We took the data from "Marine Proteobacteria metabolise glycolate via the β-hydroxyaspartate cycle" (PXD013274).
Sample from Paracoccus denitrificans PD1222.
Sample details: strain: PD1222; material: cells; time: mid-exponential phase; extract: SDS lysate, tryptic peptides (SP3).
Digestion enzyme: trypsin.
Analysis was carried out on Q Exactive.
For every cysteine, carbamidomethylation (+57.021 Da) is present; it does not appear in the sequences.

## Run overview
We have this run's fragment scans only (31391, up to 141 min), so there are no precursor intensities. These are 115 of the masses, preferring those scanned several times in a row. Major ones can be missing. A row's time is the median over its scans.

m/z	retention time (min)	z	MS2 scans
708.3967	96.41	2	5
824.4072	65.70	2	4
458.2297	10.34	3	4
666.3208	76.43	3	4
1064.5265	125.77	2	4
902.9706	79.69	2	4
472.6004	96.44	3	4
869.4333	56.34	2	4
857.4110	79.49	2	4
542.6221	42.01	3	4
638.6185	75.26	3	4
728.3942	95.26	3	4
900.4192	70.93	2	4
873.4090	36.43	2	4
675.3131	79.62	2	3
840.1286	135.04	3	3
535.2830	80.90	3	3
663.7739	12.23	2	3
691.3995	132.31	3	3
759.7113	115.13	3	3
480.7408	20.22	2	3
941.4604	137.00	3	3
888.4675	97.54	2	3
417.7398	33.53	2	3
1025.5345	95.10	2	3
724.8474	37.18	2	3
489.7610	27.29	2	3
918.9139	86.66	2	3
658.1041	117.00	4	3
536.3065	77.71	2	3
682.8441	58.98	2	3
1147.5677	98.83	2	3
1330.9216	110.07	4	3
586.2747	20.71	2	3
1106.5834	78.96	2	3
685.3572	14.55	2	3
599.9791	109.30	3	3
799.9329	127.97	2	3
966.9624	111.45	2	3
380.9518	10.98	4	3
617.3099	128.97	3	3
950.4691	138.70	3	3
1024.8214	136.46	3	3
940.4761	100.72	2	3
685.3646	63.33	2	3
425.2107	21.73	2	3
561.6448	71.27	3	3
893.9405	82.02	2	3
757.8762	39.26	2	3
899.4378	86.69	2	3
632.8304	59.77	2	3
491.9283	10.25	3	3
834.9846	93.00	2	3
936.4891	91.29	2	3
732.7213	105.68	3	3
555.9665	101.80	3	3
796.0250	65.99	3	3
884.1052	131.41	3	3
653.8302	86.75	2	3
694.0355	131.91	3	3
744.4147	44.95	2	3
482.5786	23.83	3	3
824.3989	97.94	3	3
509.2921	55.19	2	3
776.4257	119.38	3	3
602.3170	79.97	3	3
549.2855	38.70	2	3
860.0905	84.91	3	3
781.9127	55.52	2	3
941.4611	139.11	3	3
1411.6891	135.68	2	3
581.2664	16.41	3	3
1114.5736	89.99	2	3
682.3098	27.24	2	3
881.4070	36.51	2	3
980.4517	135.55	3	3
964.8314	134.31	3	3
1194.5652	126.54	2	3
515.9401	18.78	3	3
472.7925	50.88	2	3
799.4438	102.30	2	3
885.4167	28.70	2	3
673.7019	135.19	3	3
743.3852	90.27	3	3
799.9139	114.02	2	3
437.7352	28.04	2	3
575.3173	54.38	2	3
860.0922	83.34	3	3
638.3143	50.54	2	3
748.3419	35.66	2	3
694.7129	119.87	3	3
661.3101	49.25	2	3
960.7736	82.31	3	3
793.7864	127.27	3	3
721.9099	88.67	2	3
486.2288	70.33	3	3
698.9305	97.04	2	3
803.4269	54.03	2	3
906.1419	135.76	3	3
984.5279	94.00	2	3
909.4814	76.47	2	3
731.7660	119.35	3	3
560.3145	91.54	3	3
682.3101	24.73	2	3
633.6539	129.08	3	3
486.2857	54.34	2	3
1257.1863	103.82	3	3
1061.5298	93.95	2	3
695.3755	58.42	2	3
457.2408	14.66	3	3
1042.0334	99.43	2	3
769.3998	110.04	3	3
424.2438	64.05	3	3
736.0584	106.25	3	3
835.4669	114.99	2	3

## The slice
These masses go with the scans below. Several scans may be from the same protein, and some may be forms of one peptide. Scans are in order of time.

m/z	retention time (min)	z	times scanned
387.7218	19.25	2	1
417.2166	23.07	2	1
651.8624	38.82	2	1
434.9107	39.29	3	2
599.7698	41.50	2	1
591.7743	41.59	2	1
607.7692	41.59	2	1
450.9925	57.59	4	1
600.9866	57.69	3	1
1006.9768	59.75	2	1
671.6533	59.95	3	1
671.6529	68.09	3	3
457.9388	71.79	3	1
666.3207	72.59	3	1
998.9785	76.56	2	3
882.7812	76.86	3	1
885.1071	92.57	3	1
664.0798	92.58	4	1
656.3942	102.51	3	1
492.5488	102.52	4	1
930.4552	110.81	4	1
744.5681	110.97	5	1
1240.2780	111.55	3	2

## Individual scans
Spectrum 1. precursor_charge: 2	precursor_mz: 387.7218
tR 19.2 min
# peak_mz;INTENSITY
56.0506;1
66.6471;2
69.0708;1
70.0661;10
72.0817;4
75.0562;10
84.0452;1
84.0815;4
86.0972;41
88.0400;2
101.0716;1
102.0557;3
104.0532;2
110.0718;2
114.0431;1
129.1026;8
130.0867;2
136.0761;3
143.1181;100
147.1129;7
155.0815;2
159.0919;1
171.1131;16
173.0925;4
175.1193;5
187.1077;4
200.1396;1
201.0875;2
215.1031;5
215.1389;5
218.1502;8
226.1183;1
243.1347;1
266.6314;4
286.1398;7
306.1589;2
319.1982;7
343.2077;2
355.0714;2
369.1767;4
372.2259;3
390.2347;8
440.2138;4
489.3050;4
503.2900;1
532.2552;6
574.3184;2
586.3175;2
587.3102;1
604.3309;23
Suggested sequence: GIDVATAK
Assignment confidence: near certain, 99%
From: Chaperonin GroEL (groEL1, A1B877)
Matched peaks: 72.0817 imm. V; 84.0815 imm. K-17; 86.0972 imm. L/I; 88.0400 imm. D; 129.1026 y1-18; 130.0867 y1-17; 143.1181 a2; 147.1129 y1; 155.0815 internal-AT-18; 171.1131 b2; 173.0925 internal-AT; 187.1077 y4-17(2+); 200.1396 y2-18; 215.1031 internal-DV; 218.1502 y2; 286.1398 b3; 319.1982 y3; 372.2259 y4-18; 390.2347 y4; 489.3050 y5; 586.3175 y6-18; 587.3102 y6-17; 604.3309 y6

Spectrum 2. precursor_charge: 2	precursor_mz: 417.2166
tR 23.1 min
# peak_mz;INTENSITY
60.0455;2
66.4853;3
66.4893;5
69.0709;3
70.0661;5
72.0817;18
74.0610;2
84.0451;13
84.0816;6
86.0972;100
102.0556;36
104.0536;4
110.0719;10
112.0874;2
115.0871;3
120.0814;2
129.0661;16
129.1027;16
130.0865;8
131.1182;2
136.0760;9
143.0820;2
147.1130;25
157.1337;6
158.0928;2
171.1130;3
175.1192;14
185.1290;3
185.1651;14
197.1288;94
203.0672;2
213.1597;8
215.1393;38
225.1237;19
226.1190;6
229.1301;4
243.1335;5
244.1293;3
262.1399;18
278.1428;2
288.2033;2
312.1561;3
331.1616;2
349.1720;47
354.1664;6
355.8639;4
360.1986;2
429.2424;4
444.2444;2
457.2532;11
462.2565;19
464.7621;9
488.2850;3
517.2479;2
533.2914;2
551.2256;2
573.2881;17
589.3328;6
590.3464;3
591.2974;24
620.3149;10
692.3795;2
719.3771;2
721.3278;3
Suggested sequence: EIELSDK
Assignment confidence: near certain, 99%
From: Chaperonin GroEL (groEL1, A1B877)
Matched peaks: 60.0455 imm. S; 84.0451 imm. E-18; 84.0816 imm. K-17; 86.0972 imm. L/I; 102.0556 a1; 129.1027 y1-18; 130.0865 y1-17; 147.1130 y1; 203.0672 internal-SD; 215.1393 a2; 225.1237 b2-18; 243.1335 b2; 244.1293 y2-18; 262.1399 y2; 331.1616 y3-18; 349.1720 y3; 354.1664 b3-18; 444.2444 y4-18; 462.2565 y4; 573.2881 y5-18; 591.2974 y5

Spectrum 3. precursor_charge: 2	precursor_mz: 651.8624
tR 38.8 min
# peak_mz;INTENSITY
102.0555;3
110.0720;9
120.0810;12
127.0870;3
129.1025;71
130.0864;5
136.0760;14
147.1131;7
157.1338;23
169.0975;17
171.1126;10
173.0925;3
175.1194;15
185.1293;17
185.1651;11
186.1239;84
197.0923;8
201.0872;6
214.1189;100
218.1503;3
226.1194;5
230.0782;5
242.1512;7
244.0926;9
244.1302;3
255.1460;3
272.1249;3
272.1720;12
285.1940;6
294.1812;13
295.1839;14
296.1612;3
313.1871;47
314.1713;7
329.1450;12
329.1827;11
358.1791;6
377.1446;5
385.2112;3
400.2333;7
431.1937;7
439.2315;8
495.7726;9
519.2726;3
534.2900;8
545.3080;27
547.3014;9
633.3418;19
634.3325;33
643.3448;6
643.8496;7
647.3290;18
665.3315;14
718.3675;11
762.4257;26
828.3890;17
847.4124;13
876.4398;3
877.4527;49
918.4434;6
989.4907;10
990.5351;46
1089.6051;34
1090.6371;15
Suggested sequence: NVVIDKSFGAPR
Assignment confidence: near certain, 99%
From: Chaperonin GroEL (groEL1, A1B877)
Matched peaks: 120.0810 imm. F; 169.0975 internal-AP; 175.1194 y1; 186.1239 a2; 197.0923 b2-17; 214.1189 b2; 226.1194 internal-GAP; 244.1302 internal-DK; 255.1460 y2-17; 272.1720 y2; 285.1940 a3; 296.1612 b3-17; 313.1871 b3; 400.2333 y4; 439.2315 y8(2+); 495.7726 y9(2+); 545.3080 y10(2+); 547.3014 y5; 634.3325 y6; 643.3448 prec-17(2+); 643.8496 prec-17(2+)+i; 762.4257 y7; 877.4527 y8; 990.5351 y9; 1089.6051 y10
Further peaks fit a co-eluting peptide: AIEAAEAGAACLR/2 at m/z 651.83, with 185.1293 b2; 314.1713 b3; 385.2112 b4; 519.2726 y4; 647.3290 y6; 718.3675 y7; 847.4124 y8; 918.4434 y9; 989.4907 y10

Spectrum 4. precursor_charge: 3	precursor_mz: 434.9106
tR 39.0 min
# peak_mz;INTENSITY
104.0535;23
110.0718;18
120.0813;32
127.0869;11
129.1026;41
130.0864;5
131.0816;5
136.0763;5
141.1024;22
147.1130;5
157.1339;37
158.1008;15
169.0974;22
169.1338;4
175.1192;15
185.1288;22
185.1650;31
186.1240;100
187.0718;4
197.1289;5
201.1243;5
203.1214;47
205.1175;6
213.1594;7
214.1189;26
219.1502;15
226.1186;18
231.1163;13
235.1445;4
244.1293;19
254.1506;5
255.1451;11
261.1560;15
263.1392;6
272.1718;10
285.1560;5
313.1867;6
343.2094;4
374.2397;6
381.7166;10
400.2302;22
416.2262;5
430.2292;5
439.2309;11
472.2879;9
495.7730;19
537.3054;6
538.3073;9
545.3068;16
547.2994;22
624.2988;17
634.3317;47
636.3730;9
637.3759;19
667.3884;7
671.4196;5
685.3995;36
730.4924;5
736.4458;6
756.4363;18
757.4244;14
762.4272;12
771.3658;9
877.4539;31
Same neutral mass as scan 3, at another charge and at about the same time. Shared peaks include scan 3's y4, y5, y6, y7, y8, y8(2+), y9(2+) and y10(2+).
Suggested sequence: NVVIDKSFGAPR
Assignment confidence: near certain, 99%
From: Chaperonin GroEL (groEL1, A1B877)
Matched peaks: 120.0813 imm. F; 141.1024 internal-AP-28; 169.0974 internal-AP; 175.1192 y1; 185.1650 internal-VI-28; 186.1240 a2; 213.1594 internal-VI; 214.1189 b2; 226.1186 internal-GAP; 244.1293 internal-DK; 255.1451 y2-17; 272.1718 y2; 313.1867 b3; 343.2094 y3; 381.7166 y7(2+); 400.2302 y4; 430.2292 y8-18(2+); 439.2309 y8(2+); 495.7730 y9(2+); 545.3068 y10(2+); 547.2994 y5; 634.3317 y6; 762.4272 y7; 877.4539 y8

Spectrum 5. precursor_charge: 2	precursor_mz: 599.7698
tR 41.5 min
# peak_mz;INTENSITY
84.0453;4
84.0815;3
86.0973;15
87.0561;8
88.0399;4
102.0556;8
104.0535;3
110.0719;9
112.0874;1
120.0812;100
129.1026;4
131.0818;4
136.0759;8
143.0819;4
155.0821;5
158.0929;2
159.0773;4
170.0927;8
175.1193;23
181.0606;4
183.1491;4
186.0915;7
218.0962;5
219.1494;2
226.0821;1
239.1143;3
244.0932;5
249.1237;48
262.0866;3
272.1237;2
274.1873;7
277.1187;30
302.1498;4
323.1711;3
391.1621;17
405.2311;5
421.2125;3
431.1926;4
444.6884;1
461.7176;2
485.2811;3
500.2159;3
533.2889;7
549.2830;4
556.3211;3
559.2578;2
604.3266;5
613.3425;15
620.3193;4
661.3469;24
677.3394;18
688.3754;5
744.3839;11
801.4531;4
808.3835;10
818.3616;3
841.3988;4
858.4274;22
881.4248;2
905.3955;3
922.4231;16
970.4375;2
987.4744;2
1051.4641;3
Suggested sequence: FENM(ox)GAQMVR
Assignment confidence: near certain, 98%
From: Chaperonin GroEL (groEL1, A1B877)
Matched peaks: 84.0453 imm. E-18; 87.0561 imm. N; 102.0556 imm. E; 104.0535 imm. M; 112.0874 imm. R-17; 120.0812 imm. F; 158.0929 y1-17; 175.1193 y1; 226.0821 internal-EN-18; 244.0932 internal-EN; 249.1237 a2; 262.0866 internal-NM(ox); 274.1873 y2; 277.1187 b2; 391.1621 b3; 405.2311 y3; 461.7176 y8(2+); 533.2889 y4; 604.3266 y5; 661.3469 y6; 744.3839 y7-64; 808.3835 y7; 858.4274 y8-64; 905.3955 y8-17; 922.4231 y8; 987.4744 y9-64; 1051.4641 y9

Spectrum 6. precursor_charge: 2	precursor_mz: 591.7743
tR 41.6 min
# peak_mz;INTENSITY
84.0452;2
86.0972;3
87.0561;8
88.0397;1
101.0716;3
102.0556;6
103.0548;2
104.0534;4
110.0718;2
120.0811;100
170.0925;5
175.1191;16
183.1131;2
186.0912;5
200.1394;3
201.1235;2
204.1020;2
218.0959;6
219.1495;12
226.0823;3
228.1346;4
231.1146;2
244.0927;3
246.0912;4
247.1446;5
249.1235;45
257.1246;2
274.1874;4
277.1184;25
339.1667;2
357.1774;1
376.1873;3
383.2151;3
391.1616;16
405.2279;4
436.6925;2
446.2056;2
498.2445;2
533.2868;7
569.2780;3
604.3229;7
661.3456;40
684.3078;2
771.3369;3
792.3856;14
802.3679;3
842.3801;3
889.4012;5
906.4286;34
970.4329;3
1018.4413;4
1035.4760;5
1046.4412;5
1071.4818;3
Relative to scan 5, the neutral mass is about 15.99 Da lighter. Shared peaks include that scan's b2, b3, y1, y2, y3, y4, y5 and y6. Shifted by that mass: that scan's y7 to 792.3856, y8 to 906.4286, y9 to 1035.4760.
Suggested sequence: FENMGAQMVR
Assignment confidence: near certain, 99%
From: Chaperonin GroEL (groEL1, A1B877)
Matched peaks: 84.0452 imm. E-18; 87.0561 imm. N; 101.0716 imm. Q; 102.0556 imm. E; 104.0534 imm. M; 120.0811 imm. F; 175.1191 y1; 218.0959 internal-NM-28; 226.0823 internal-EN-18; 231.1146 internal-MV; 244.0927 internal-EN; 246.0912 internal-NM; 249.1235 a2; 257.1246 internal-GAQ; 274.1874 y2; 277.1184 b2; 391.1616 b3; 405.2279 y3; 533.2868 y4; 604.3229 y5; 661.3456 y6; 792.3856 y7; 889.4012 y8-17; 906.4286 y8; 1018.4413 y9-17; 1035.4760 y9
Further peaks fit a co-eluting peptide: FVEVQVTGAASDADAHR/3 at m/z 591.62, with 247.1446 b2; 376.1873 b3; 383.2151 y3; 498.2445 y4; 569.2780 y5; 684.3078 y6; 771.3369 y7; 842.3801 y8; 970.4329 y10; 1071.4818 y11

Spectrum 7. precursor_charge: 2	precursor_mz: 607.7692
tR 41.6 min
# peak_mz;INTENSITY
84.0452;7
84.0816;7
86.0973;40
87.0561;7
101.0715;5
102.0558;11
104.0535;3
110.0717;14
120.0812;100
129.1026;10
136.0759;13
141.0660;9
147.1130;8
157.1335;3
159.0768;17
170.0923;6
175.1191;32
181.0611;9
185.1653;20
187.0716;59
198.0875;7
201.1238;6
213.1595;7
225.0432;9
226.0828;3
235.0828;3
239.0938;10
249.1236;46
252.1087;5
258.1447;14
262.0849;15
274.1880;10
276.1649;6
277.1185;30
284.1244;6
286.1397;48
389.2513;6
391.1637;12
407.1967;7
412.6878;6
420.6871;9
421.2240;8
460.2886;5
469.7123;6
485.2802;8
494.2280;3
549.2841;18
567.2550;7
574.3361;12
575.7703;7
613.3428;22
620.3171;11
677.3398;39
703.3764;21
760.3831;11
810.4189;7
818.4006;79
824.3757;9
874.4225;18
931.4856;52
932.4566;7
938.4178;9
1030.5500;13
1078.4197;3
Compared with scan 5, this peptide measures about 16.00 Da heavier. Shared peaks include scan 5's b2, b3, y1 and y2. Moved by the same mass: that scan's y3 to 421.2240, y4 to 549.2841, y5 to 620.3171, y6 to 677.3398, y7 to 824.3757.
Suggested sequence: FENM(ox)GAQM(ox)VR
Assignment confidence: near certain, 99%
From: Chaperonin GroEL (groEL1, A1B877)
Matched peaks: 84.0452 imm. E-18; 87.0561 imm. N; 101.0715 imm. Q; 102.0558 imm. E; 104.0535 imm. M; 120.0812 imm. F; 175.1191 y1; 249.1236 a2; 274.1880 y2; 277.1185 b2; 391.1637 b3; 412.6878 y7(2+); 421.2240 y3; 469.7123 y8(2+); 485.2802 y4-64; 549.2841 y4; 575.7703 prec-64(2+); 613.3428 y6-64; 620.3171 y5; 677.3398 y6; 824.3757 y7; 874.4225 y8-64; 938.4178 y8

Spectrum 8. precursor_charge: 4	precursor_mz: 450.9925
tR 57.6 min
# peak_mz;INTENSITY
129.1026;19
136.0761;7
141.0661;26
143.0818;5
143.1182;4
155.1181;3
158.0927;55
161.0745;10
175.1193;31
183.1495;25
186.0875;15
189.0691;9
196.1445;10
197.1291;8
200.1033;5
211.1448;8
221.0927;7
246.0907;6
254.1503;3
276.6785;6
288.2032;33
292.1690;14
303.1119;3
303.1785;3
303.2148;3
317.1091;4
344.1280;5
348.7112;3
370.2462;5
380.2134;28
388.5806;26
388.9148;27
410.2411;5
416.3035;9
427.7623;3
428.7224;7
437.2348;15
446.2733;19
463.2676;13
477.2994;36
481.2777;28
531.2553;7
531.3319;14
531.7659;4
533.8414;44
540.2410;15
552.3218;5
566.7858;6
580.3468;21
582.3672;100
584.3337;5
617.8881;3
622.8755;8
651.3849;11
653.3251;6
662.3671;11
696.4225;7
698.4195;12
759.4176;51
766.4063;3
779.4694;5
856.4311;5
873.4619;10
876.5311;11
Suggested sequence: EGLKAVAAGMNPMDLKR
Assignment confidence: near certain, 99%
From: Chaperonin GroEL (groEL1, A1B877)
Matched peaks: 158.0927 y1-17; 175.1193 y1; 200.1033 internal-AAG; 303.1119 internal-GMN; 303.2148 y2; 344.1280 internal-PMD; 370.2462 internal-GLKA; 380.2134 y6(2+); 410.2411 b4-18; 416.3035 y3; 428.7224 y7-17(2+); 437.2348 y7(2+); 481.2777 b5-18; 566.7858 y10(2+); 580.3468 b6-18; 651.3849 b7-18; 662.3671 y5; 759.4176 y6; 856.4311 y7-17; 873.4619 y7

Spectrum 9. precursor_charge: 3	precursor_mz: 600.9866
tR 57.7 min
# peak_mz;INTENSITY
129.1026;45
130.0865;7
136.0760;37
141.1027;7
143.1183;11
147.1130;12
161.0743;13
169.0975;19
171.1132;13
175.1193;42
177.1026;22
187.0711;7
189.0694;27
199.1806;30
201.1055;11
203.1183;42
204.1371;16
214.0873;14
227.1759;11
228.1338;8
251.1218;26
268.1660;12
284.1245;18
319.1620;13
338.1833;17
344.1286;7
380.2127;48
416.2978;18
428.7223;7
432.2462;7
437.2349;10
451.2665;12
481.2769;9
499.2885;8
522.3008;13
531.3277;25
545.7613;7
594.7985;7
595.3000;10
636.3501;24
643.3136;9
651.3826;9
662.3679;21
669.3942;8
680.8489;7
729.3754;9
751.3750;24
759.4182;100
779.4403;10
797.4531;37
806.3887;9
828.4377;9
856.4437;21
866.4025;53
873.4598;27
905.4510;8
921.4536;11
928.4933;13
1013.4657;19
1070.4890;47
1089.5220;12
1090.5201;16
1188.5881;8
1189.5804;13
The same neutral mass as scan 8, at another charge and at about the same time. Shared peaks include that scan's y1, y3, y5, y6, y6(2+), y7 and y7(2+).
Suggested sequence: EGLKAVAAGMNPMDLKR
Assignment confidence: near certain, 99%
From: Chaperonin GroEL (groEL1, A1B877)
Matched peaks: 175.1193 y1; 187.0711 b2; 344.1286 internal-PMD; 380.2127 y6(2+); 416.2978 y3; 428.7223 y7-17(2+); 437.2349 y7(2+); 481.2769 b5-18; 499.2885 b5; 531.3277 y4; 651.3826 b7-18; 662.3679 y5; 669.3942 b7; 759.4182 y6; 779.4403 b9-18; 797.4531 b9; 856.4437 y7-17; 873.4598 y7; 928.4933 b10

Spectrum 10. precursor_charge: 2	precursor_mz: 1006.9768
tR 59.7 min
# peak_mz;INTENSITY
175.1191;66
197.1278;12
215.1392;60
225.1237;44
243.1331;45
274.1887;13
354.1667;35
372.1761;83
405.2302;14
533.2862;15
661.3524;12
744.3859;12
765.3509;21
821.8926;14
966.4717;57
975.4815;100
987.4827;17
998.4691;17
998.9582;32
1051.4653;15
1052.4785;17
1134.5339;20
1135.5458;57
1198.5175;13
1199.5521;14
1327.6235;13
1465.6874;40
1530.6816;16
Relative to scan 5, the neutral mass is about 814.41 Da heavier. Recurring here: that scan's y1, y2, y3, y4, y6 and y9.
Suggested sequence: EIELSDKFENM(ox)GAQMVR
Assignment confidence: near certain, 99%
From: Chaperonin GroEL (groEL1, A1B877)
Matched peaks: 175.1191 y1; 215.1392 a2; 225.1237 b2-18; 243.1331 b2; 274.1887 y2; 354.1667 b3-18; 372.1761 b3; 405.2302 y3; 533.2862 y4; 661.3524 y6; 744.3859 y7-64; 998.4691 prec-17(2+); 1051.4653 y9; 1134.5339 y10-64; 1198.5175 y10

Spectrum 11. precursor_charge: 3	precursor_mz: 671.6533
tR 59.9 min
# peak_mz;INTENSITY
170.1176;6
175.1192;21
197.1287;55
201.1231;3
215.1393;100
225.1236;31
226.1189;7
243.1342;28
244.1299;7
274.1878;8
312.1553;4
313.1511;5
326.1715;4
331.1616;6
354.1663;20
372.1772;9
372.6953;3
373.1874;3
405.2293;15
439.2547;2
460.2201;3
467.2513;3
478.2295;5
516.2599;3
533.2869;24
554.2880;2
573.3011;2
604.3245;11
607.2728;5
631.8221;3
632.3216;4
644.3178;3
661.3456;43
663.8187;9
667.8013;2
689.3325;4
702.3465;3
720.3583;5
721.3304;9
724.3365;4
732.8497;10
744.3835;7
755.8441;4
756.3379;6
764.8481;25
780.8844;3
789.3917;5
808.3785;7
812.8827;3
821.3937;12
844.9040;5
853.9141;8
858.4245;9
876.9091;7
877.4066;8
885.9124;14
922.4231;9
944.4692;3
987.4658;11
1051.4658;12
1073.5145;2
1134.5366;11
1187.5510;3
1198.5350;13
Same neutral mass as scan 10, in a different charge state and at about the same time. Recurring here: scan 10's b3, y1, y2, y3, y4, y6, y9 and y10.
Suggested sequence: EIELSDKFENM(ox)GAQMVR
Assignment confidence: near certain, 99%
From: Chaperonin GroEL (groEL1, A1B877)
Matched peaks: 175.1192 y1; 201.1231 internal-LS; 215.1393 a2; 225.1236 b2-18; 243.1342 b2; 244.1299 internal-DK; 274.1878 y2; 313.1511 internal-SDK-18; 331.1616 internal-SDK; 354.1663 b3-18; 372.1772 b3; 405.2293 y3; 467.2513 b4-18; 478.2295 internal-SDKF; 516.2599 y4-17; 533.2869 y4; 554.2880 b5-18; 604.3245 y5; 631.8221 y11-64(2+); 632.3216 y11-64(2+)+i; 644.3178 y6-17; 661.3456 y6; 663.8187 y11(2+); 667.8013 b11-18(2+); 689.3325 y12-64(2+); 721.3304 y12(2+); 732.8497 y13-64(2+); 744.3835 y7-64; 755.8441 y13-18(2+); 756.3379 y13-17(2+); 764.8481 y13(2+); 789.3917 y14-64(2+); 808.3785 y7; 812.8827 y14-17(2+); 821.3937 y14(2+); 853.9141 y15-64(2+); 858.4245 y8-64; 876.9091 y15-18(2+); 877.4066 y15-17(2+); 885.9124 y15(2+); 922.4231 y8; 944.4692 b8-18; 987.4658 y9-64; 1051.4658 y9; 1073.5145 b9-18; 1134.5366 y10-64; 1187.5510 b10-18; 1198.5350 y10

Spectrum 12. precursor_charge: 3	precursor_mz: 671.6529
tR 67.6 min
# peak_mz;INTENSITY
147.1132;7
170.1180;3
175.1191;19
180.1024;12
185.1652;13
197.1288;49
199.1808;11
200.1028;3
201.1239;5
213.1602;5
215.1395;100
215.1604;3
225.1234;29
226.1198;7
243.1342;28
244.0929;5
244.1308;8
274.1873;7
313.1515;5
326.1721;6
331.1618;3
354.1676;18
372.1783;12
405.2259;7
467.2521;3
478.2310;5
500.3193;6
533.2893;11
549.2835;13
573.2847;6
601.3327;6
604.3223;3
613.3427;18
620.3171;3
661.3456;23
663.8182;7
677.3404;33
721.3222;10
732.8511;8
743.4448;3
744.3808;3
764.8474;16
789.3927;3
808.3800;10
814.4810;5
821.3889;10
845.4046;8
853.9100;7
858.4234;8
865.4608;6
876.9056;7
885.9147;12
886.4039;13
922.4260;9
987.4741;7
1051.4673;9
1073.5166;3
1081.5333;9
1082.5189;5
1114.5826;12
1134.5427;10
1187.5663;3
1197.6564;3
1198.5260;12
The same precursor as scan 11, but 8 min later. The peaks in common include scan 11's y7, y8, y9, y10, y11(2+), y13(2+), y14(2+) and y15(2+).
Suggested sequence: EIELSDKFENM(ox)GAQMVR
Assignment confidence: very likely, 90%
Other candidates: EIELSDKFENMGAQM(ox)VR (long shot, 10%)
From: Chaperonin GroEL (groEL1, A1B877)
Matched peaks, taking the likeliest candidate: 175.1191 y1; 200.1028 internal-AQ; 201.1239 internal-LS; 215.1395 a2; 225.1234 b2-18; 243.1342 b2; 244.0929 internal-EN; 244.1308 internal-DK; 274.1873 y2; 313.1515 internal-SDK-18; 331.1618 internal-SDK; 354.1676 b3-18; 372.1783 b3; 405.2259 y3; 467.2521 b4-18; 478.2310 internal-SDKF; 533.2893 y4; 604.3223 y5; 661.3456 y6; 663.8182 y11(2+); 732.8511 y13-64(2+); 744.3808 y7-64; 764.8474 y13(2+); 789.3927 y14-64(2+); 808.3800 y7; 821.3889 y14(2+); 853.9100 y15-64(2+); 858.4234 y8-64; 876.9056 y15-18(2+); 885.9147 y15(2+); 922.4260 y8; 987.4741 y9-64; 1051.4673 y9; 1073.5166 b9-18; 1134.5427 y10-64; 1187.5663 b10-18; 1198.5260 y10

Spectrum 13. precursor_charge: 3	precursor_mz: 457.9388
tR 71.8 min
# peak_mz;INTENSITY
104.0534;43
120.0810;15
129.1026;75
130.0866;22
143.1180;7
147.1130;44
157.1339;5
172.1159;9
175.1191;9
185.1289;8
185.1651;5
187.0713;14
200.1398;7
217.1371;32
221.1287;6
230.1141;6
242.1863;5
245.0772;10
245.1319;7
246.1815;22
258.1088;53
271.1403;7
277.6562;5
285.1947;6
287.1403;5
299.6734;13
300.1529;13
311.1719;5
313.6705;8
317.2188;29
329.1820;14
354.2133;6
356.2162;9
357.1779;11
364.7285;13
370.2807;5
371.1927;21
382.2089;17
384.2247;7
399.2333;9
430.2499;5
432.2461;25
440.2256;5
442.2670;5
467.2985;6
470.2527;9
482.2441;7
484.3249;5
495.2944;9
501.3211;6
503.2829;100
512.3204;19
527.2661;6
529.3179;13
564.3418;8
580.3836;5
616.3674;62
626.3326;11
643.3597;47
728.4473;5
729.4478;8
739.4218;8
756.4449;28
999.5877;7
Suggested sequence: MLKGVNILADAVK
Assignment confidence: near certain, 99%
From: Chaperonin GroEL (groEL1, A1B877)
Matched peaks: 104.0534 imm. M; 129.1026 y1-18; 130.0866 y1-17; 147.1130 y1; 157.1339 internal-LA-28; 185.1289 internal-LA; 187.0713 internal-AD; 217.1371 a2; 242.1863 internal-LK; 245.1319 b2; 246.1815 y2; 258.1088 internal-ADA; 271.1403 internal-GVN; 285.1947 internal-KGV; 313.6705 b6-17(2+); 317.2188 y3; 357.1779 internal-ADAV; 371.1927 internal-LADA; 384.2247 internal-GVNI; 399.2333 internal-KGVN; 430.2499 b4; 432.2461 y4; 501.3211 a5; 503.2829 y5; 529.3179 b5; 564.3418 y11(2+); 616.3674 y6; 626.3326 b6-17; 643.3597 b6; 728.4473 a7; 729.4478 y7; 739.4218 b7-17; 756.4449 b7; 999.5877 y10

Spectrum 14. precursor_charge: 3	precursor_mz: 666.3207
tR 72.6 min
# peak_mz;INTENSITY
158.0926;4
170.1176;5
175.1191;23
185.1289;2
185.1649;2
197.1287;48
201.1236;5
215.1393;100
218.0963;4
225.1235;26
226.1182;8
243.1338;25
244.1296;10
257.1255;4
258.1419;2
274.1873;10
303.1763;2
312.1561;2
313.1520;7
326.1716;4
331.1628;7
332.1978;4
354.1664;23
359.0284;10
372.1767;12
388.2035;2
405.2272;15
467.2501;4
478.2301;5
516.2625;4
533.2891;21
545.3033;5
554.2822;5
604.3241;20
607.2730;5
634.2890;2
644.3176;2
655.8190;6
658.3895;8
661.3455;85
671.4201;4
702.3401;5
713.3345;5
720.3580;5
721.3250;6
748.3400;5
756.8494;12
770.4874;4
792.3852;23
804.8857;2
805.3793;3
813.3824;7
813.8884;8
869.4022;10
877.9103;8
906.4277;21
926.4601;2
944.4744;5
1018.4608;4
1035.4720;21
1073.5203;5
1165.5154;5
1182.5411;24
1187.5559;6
Against scan 12, this peptide measures about 16.00 Da lighter. Recurring here: that scan's b2, b3, y1, y2, y3, y4, y5 and y6. Moved by the same mass, divided by the ion's charge: scan 12's y7 to 792.3852, y8 to 906.4277, y9 to 1035.4720, y10 to 1182.5411, y11(2+) to 655.8190.
Suggested sequence: EIELSDKFENMGAQMVR
Assignment confidence: near certain, 99%
From: Chaperonin GroEL (groEL1, A1B877)
Matched peaks: 158.0926 y1-17; 175.1191 y1; 201.1236 internal-LS; 215.1393 a2; 225.1235 b2-18; 243.1338 b2; 244.1296 internal-DK; 257.1255 internal-GAQ; 274.1873 y2; 313.1520 internal-SDK-18; 331.1628 internal-SDK; 354.1664 b3-18; 372.1767 b3; 388.2035 y3-17; 405.2272 y3; 467.2501 b4-18; 478.2301 internal-SDKF; 516.2625 y4-17; 533.2891 y4; 554.2822 b5-18; 604.3241 y5; 644.3176 y6-17; 655.8190 y11(2+); 661.3455 y6; 713.3345 y12(2+); 748.3400 y13-17(2+); 756.8494 y13(2+); 792.3852 y7; 804.8857 y14-17(2+); 869.4022 y15-17(2+); 877.9103 y15(2+); 906.4277 y8; 944.4744 b8-18; 1035.4720 y9; 1073.5203 b9-18; 1165.5154 y10-17; 1182.5411 y10; 1187.5559 b10-18

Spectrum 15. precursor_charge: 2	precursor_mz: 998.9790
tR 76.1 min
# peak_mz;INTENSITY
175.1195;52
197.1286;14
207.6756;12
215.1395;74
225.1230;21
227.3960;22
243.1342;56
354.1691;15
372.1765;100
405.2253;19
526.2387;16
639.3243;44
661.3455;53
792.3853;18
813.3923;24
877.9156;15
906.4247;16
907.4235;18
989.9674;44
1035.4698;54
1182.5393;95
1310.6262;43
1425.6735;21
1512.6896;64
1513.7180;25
The same neutral mass as scan 14, at another charge, but 3 min later. The peaks in common include scan 14's y1, y3, y6, y7, y8, y9, y10 and y15(2+).
Suggested sequence: EIELSDKFENMGAQMVR
Assignment confidence: near certain, 99%
From: Chaperonin GroEL (groEL1, A1B877)
Matched peaks: 175.1195 y1; 215.1395 a2; 225.1230 b2-18; 243.1342 b2; 354.1691 b3-18; 372.1765 b3; 405.2253 y3; 661.3455 y6; 792.3853 y7; 813.3923 y14(2+); 877.9156 y15(2+); 906.4247 y8; 907.4235 y8+i; 989.9674 prec-18(2+); 1035.4698 y9; 1182.5393 y10; 1310.6262 y11; 1425.6735 y12; 1512.6896 y13

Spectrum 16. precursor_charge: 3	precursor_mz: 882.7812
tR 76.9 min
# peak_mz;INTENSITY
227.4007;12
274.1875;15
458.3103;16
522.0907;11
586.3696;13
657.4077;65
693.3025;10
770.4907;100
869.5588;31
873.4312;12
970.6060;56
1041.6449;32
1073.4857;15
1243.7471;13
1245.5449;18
Suggested sequence: EVASRTNDEAGDGTTTATVLAQAIVR
Assignment confidence: very likely, 90%
From: Chaperonin GroEL (groEL1, A1B877)
Matched peaks: 274.1875 y2; 458.3103 y4; 586.3696 y5; 657.4077 y6; 693.3025 b14-18(2+); 770.4907 y7; 869.5588 y8; 970.6060 y9; 1041.6449 y10; 1073.4857 b10; 1243.7471 y12; 1245.5449 b12

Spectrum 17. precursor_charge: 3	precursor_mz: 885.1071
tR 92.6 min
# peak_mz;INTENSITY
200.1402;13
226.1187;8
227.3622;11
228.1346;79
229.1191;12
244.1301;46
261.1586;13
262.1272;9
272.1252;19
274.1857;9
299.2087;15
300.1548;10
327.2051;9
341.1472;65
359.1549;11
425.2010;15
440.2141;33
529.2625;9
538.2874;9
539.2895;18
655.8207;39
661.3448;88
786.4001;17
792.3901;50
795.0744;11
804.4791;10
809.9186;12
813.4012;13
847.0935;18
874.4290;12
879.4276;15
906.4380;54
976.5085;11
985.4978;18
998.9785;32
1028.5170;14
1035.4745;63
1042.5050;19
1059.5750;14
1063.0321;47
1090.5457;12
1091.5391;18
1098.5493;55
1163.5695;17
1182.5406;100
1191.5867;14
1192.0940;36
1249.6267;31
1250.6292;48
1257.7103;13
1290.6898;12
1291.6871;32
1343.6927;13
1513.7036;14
Against scan 15, this peptide measures about 656.36 Da heavier. Shared peaks include scan 15's y6, y7, y8, y9, y10 and y14(2+). Shifted by that mass: scan 15's b3 to 1028.5170 (b10 here).
Suggested sequence: DGVSVAKEIELSDKFENMGAQMVR
Assignment confidence: near certain, 99%
From: Chaperonin GroEL (groEL1, A1B877)
Matched peaks: 200.1402 internal-AK; 244.1301 a3; 272.1252 b3; 274.1857 y2; 299.2087 internal-VAK; 341.1472 b4-18; 359.1549 b4; 440.2141 b5-18; 529.2625 b6; 655.8207 y11(2+); 661.3448 y6; 786.4001 b8; 792.3901 y7; 809.9186 b15(2+); 813.4012 y14(2+); 874.4290 b16(2+); 879.4276 prec-17(3+); 906.4380 y8; 998.9785 y17(2+); 1028.5170 b10; 1035.4745 y9; 1063.0321 y18(2+); 1098.5493 y19(2+); 1182.5406 y10; 1191.5867 y21(2+); 1192.0940 y21(2+)+i; 1343.6927 b13

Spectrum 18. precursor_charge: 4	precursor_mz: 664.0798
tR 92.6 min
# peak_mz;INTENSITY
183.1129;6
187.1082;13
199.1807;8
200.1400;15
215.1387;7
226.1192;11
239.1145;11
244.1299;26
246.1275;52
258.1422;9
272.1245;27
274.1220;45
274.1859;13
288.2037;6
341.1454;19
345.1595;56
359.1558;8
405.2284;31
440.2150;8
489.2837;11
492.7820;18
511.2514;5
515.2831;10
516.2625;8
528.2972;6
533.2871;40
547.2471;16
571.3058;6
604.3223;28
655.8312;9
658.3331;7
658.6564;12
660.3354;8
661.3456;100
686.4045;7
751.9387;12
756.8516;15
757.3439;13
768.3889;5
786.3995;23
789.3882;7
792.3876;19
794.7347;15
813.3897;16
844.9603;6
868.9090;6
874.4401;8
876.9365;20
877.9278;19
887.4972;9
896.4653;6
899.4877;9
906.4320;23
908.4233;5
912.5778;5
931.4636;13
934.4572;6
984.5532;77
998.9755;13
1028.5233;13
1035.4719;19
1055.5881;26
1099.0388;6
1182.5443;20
Same neutral mass as scan 17, at another charge and at about the same time. The peaks in common include scan 17's y6, y7, y8, y9, y10, y11(2+), y14(2+) and y17(2+).
Suggested sequence: DGVSVAKEIELSDKFENMGAQMVR
Assignment confidence: near certain, 99%
From: Chaperonin GroEL (groEL1, A1B877)
Matched peaks: 187.1082 internal-VS; 200.1400 internal-AK; 244.1299 a3; 272.1245 b3; 274.1859 y2; 341.1454 b4-18; 359.1558 b4; 405.2284 y3; 440.2150 b5-18; 511.2514 b6-18; 516.2625 y4-17; 533.2871 y4; 571.3058 b11(2+); 604.3223 y5; 655.8312 y11(2+); 661.3456 y6; 756.8516 y13(2+); 768.3889 b8-18; 786.3995 b8; 792.3876 y7; 794.7347 y21(3+); 813.3897 y14(2+); 868.9090 y15-18(2+); 874.4401 b16(2+); 877.9278 y15(2+); 899.4877 b9; 906.4320 y8; 931.4636 b17(2+); 934.4572 y16(2+); 998.9755 y17(2+); 1028.5233 b10; 1035.4719 y9; 1182.5443 y10

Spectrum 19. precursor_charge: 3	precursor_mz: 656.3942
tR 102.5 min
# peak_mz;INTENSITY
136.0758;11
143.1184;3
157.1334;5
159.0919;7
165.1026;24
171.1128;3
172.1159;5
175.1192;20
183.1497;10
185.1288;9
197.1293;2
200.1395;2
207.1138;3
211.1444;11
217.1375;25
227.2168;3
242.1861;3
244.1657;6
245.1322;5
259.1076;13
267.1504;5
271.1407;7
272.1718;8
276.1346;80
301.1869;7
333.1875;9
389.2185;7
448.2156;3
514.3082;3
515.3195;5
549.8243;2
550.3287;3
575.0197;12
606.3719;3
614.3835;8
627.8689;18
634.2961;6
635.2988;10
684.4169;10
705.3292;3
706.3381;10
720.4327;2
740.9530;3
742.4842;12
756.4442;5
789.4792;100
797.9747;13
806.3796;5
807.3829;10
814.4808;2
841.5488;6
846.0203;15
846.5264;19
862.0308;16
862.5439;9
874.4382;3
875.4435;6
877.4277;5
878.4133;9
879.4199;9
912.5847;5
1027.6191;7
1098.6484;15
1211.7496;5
Relative to scan 13, the neutral mass is about 595.37 Da heavier. Recurring here: scan 13's b2 and b7. Moved by the same mass: scan 13's y1 to 742.4842 (y7 here), y2 to 841.5488 (y8 here), y3 to 912.5847 (y9 here), y4 to 1027.6191 (y10 here), y5 to 1098.6484 (y11 here).
Suggested sequence: MLKGVNILADAVKVTLGPK
Assignment confidence: near certain, 99%
From: Chaperonin GroEL (groEL1, A1B877)
Matched peaks: 207.1138 b4-17(2+); 217.1375 a2; 244.1657 y2; 245.1322 b2; 271.1407 internal-GVN; 301.1869 y3; 514.3082 y10(2+); 515.3195 y5; 549.8243 y11(2+); 550.3287 y11(2+)+i; 575.0197 y17(3+); 606.3719 y12(2+); 614.3835 y6; 742.4842 y7; 756.4442 b7; 789.4792 y16-17(2+); 797.9747 y16(2+); 841.5488 y8; 862.0308 y17(2+); 912.5847 y9; 1027.6191 y10; 1098.6484 y11; 1211.7496 y12

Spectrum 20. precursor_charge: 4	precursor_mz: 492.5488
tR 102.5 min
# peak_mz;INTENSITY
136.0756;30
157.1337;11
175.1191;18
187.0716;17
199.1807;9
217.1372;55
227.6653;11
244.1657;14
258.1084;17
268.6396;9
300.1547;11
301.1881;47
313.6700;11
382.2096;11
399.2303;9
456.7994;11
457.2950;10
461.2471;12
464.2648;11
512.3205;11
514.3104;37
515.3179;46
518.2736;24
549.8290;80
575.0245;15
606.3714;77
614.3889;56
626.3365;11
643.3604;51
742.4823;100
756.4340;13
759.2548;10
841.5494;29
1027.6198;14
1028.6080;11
Same neutral mass as scan 19, at another charge and at about the same time. Shared peaks include scan 19's y6, y7, y8, y10, y10(2+), y11(2+), y12(2+) and y17(3+).
Suggested sequence: MLKGVNILADAVKVTLGPK
Assignment confidence: near certain, 99%
From: Chaperonin GroEL (groEL1, A1B877)
Matched peaks: 187.0716 internal-AD; 217.1372 a2; 244.1657 y2; 258.1084 internal-ADA; 300.1547 internal-LAD; 301.1881 y3; 313.6700 b6-17(2+); 456.7994 y9(2+); 514.3104 y10(2+); 515.3179 y5; 549.8290 y11(2+); 575.0245 y17(3+); 606.3714 y12(2+); 614.3889 y6; 626.3365 b6-17; 643.3604 b6; 742.4823 y7; 841.5494 y8; 1027.6198 y10

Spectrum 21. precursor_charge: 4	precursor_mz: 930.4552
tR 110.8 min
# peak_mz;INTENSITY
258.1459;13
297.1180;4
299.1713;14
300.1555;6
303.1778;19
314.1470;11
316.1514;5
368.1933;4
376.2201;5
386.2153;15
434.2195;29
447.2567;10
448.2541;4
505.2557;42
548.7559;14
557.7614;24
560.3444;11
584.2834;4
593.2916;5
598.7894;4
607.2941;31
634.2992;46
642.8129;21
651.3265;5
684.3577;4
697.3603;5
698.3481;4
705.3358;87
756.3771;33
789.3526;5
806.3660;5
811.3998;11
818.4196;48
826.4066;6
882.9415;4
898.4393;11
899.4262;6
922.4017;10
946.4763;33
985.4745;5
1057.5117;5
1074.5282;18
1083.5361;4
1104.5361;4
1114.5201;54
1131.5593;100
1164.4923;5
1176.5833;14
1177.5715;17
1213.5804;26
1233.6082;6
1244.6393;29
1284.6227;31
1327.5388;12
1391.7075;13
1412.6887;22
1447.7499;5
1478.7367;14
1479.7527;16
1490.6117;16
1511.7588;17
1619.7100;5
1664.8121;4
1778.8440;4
Suggested sequence: SAARPVNDSSEVAQVGTISANGESFIGQQIAEAMQR
Assignment confidence: near certain, 99%
From: Chaperonin GroEL (groEL1, A1B877)
Matched peaks: 258.1459 internal-VGT; 299.1713 internal-VAQ; 300.1555 internal-EVA; 303.1778 y2; 314.1470 internal-GQQ; 316.1514 internal-SEV; 386.2153 b4; 434.2195 y3; 505.2557 y4; 548.7559 b11-18(2+); 557.7614 b11(2+); 598.7894 b12-17(2+); 607.2941 b12(2+); 634.2992 y5; 642.8129 b13(2+); 705.3358 y6; 756.3771 b15(2+); 811.3998 b8; 818.4196 y7; 826.4066 b17-18(2+); 882.9415 b18-18(2+); 898.4393 b9; 946.4763 y8; 985.4745 b10; 1057.5117 y9-17; 1074.5282 y9; 1104.5361 y21(2+); 1114.5201 b11; 1131.5593 y10; 1213.5804 b12; 1244.6393 y11; 1284.6227 b13; 1391.7075 y12; 1412.6887 b14; 1478.7367 y13; 1479.7527 y13+i; 1511.7588 b15; 1664.8121 y15; 1778.8440 y16

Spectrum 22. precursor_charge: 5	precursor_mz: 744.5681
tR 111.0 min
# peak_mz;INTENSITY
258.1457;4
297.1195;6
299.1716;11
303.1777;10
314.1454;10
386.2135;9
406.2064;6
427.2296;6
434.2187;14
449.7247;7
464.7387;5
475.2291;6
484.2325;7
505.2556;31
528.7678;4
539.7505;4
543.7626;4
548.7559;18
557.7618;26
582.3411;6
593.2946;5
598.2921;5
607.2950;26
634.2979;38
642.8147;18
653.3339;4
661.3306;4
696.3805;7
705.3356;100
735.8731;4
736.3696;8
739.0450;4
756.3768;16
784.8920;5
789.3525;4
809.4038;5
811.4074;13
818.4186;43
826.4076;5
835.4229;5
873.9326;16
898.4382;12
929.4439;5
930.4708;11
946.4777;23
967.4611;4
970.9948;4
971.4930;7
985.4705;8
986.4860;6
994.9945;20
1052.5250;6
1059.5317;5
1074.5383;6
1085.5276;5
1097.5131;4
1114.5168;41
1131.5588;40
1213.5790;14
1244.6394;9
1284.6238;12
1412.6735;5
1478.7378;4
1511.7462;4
The same neutral mass as scan 21, at another charge and at about the same time. The peaks in common include scan 21's y5, y6, y7, y8, y9, y10, y11 and y13.
Suggested sequence: SAARPVNDSSEVAQVGTISANGESFIGQQIAEAMQR
Assignment confidence: near certain, 99%
From: Chaperonin GroEL (groEL1, A1B877)
Matched peaks: 258.1457 internal-VGT; 299.1716 internal-VAQ; 303.1777 y2; 314.1454 internal-GQQ; 386.2135 b4; 406.2064 b8(2+); 427.2296 internal-IGQQ; 434.2187 y3; 449.7247 b9(2+); 464.7387 y8-18(2+); 484.2325 b10-18(2+); 505.2556 y4; 528.7678 y9-18(2+); 548.7559 b11-18(2+); 557.7618 b11(2+); 582.3411 b6; 598.2921 b12-18(2+); 607.2950 b12(2+); 634.2979 y5; 642.8147 b13(2+); 696.3805 b7; 705.3356 y6; 756.3768 b15(2+); 784.8920 b16(2+); 811.4074 b8; 818.4186 y7; 826.4076 b17-18(2+); 898.4382 b9; 929.4439 y8-17; 946.4777 y8; 967.4611 b10-18; 970.9948 b20(2+); 971.4930 b20(2+)+i; 985.4705 b10; 1074.5383 y9; 1114.5168 b11; 1131.5588 y10; 1213.5790 b12; 1244.6394 y11; 1284.6238 b13; 1412.6735 b14; 1478.7378 y13; 1511.7462 b15

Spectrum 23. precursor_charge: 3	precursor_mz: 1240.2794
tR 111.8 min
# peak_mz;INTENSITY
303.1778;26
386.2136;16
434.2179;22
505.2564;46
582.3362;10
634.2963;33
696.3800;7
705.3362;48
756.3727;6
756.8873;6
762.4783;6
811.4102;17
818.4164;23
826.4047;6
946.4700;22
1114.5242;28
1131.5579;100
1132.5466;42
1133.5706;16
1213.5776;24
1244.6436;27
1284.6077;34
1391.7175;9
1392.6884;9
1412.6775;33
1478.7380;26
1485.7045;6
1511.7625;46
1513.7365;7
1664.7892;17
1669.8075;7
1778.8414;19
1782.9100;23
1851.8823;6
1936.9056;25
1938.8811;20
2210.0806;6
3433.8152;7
The same neutral mass as scan 22, in a different charge state. The peaks in common include that scan's y4, y5, y6, y7, y8, y10, y11 and y13.
Suggested sequence: SAARPVNDSSEVAQVGTISANGESFIGQQIAEAMQR
Assignment confidence: near certain, 99%
From: Chaperonin GroEL (groEL1, A1B877)
Matched peaks: 303.1778 y2; 386.2136 b4; 434.2179 y3; 505.2564 y4; 582.3362 b6; 634.2963 y5; 696.3800 b7; 705.3362 y6; 756.3727 b15(2+); 811.4102 b8; 818.4164 y7; 826.4047 b17-18(2+); 946.4700 y8; 1114.5242 b11; 1131.5579 y10; 1213.5776 b12; 1244.6436 y11; 1284.6077 b13; 1391.7175 y12; 1412.6775 b14; 1478.7380 y13; 1511.7625 b15; 1664.7892 y15; 1669.8075 b17; 1778.8414 y16; 1782.9100 b18; 1936.9056 y18

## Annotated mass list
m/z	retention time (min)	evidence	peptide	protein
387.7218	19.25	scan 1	GIDVATAK	groEL1
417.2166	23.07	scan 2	EIELSDK	groEL1
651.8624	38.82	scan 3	NVVIDKSFGAPR	groEL1
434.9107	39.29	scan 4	NVVIDKSFGAPR	groEL1
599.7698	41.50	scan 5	FENM(ox)GAQMVR	groEL1
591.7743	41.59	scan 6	FENMGAQMVR	groEL1
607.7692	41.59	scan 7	FENM(ox)GAQM(ox)VR	groEL1
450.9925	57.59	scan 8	EGLKAVAAGMNPMDLKR	groEL1
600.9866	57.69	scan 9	EGLKAVAAGMNPMDLKR	groEL1
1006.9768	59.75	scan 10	EIELSDKFENM(ox)GAQMVR	groEL1
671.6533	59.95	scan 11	EIELSDKFENM(ox)GAQMVR	groEL1
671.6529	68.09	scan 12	EIELSDKFENM(ox)GAQMVR (site uncertain)	groEL1
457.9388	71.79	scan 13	MLKGVNILADAVK	groEL1
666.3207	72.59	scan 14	EIELSDKFENMGAQMVR	groEL1
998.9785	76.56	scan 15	EIELSDKFENMGAQMVR	groEL1
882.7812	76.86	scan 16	EVASRTNDEAGDGTTTATVLAQAIVR	groEL1
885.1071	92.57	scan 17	DGVSVAKEIELSDKFENMGAQMVR	groEL1
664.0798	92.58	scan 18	DGVSVAKEIELSDKFENMGAQMVR	groEL1
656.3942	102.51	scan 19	MLKGVNILADAVKVTLGPK	groEL1
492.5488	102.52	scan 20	MLKGVNILADAVKVTLGPK	groEL1
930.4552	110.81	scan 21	SAARPVNDSSEVAQVGTISANGESFIGQQIAEAMQR	groEL1
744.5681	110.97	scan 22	SAARPVNDSSEVAQVGTISANGESFIGQQIAEAMQR	groEL1
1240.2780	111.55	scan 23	SAARPVNDSSEVAQVGTISANGESFIGQQIAEAMQR	groEL1

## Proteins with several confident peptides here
- Scans 1, 2, 3, 4, 5, 6, 7, 8, 9, 10, 11, 12, 13, 14, 15, 16, 17, 18, 19, 20, 21, 22 and 23: 11 peptides of Chaperonin GroEL (groEL1, A1B877). These scans cover residues 16-34, 37-48, 52-126 and 133-168 of its 545 residues.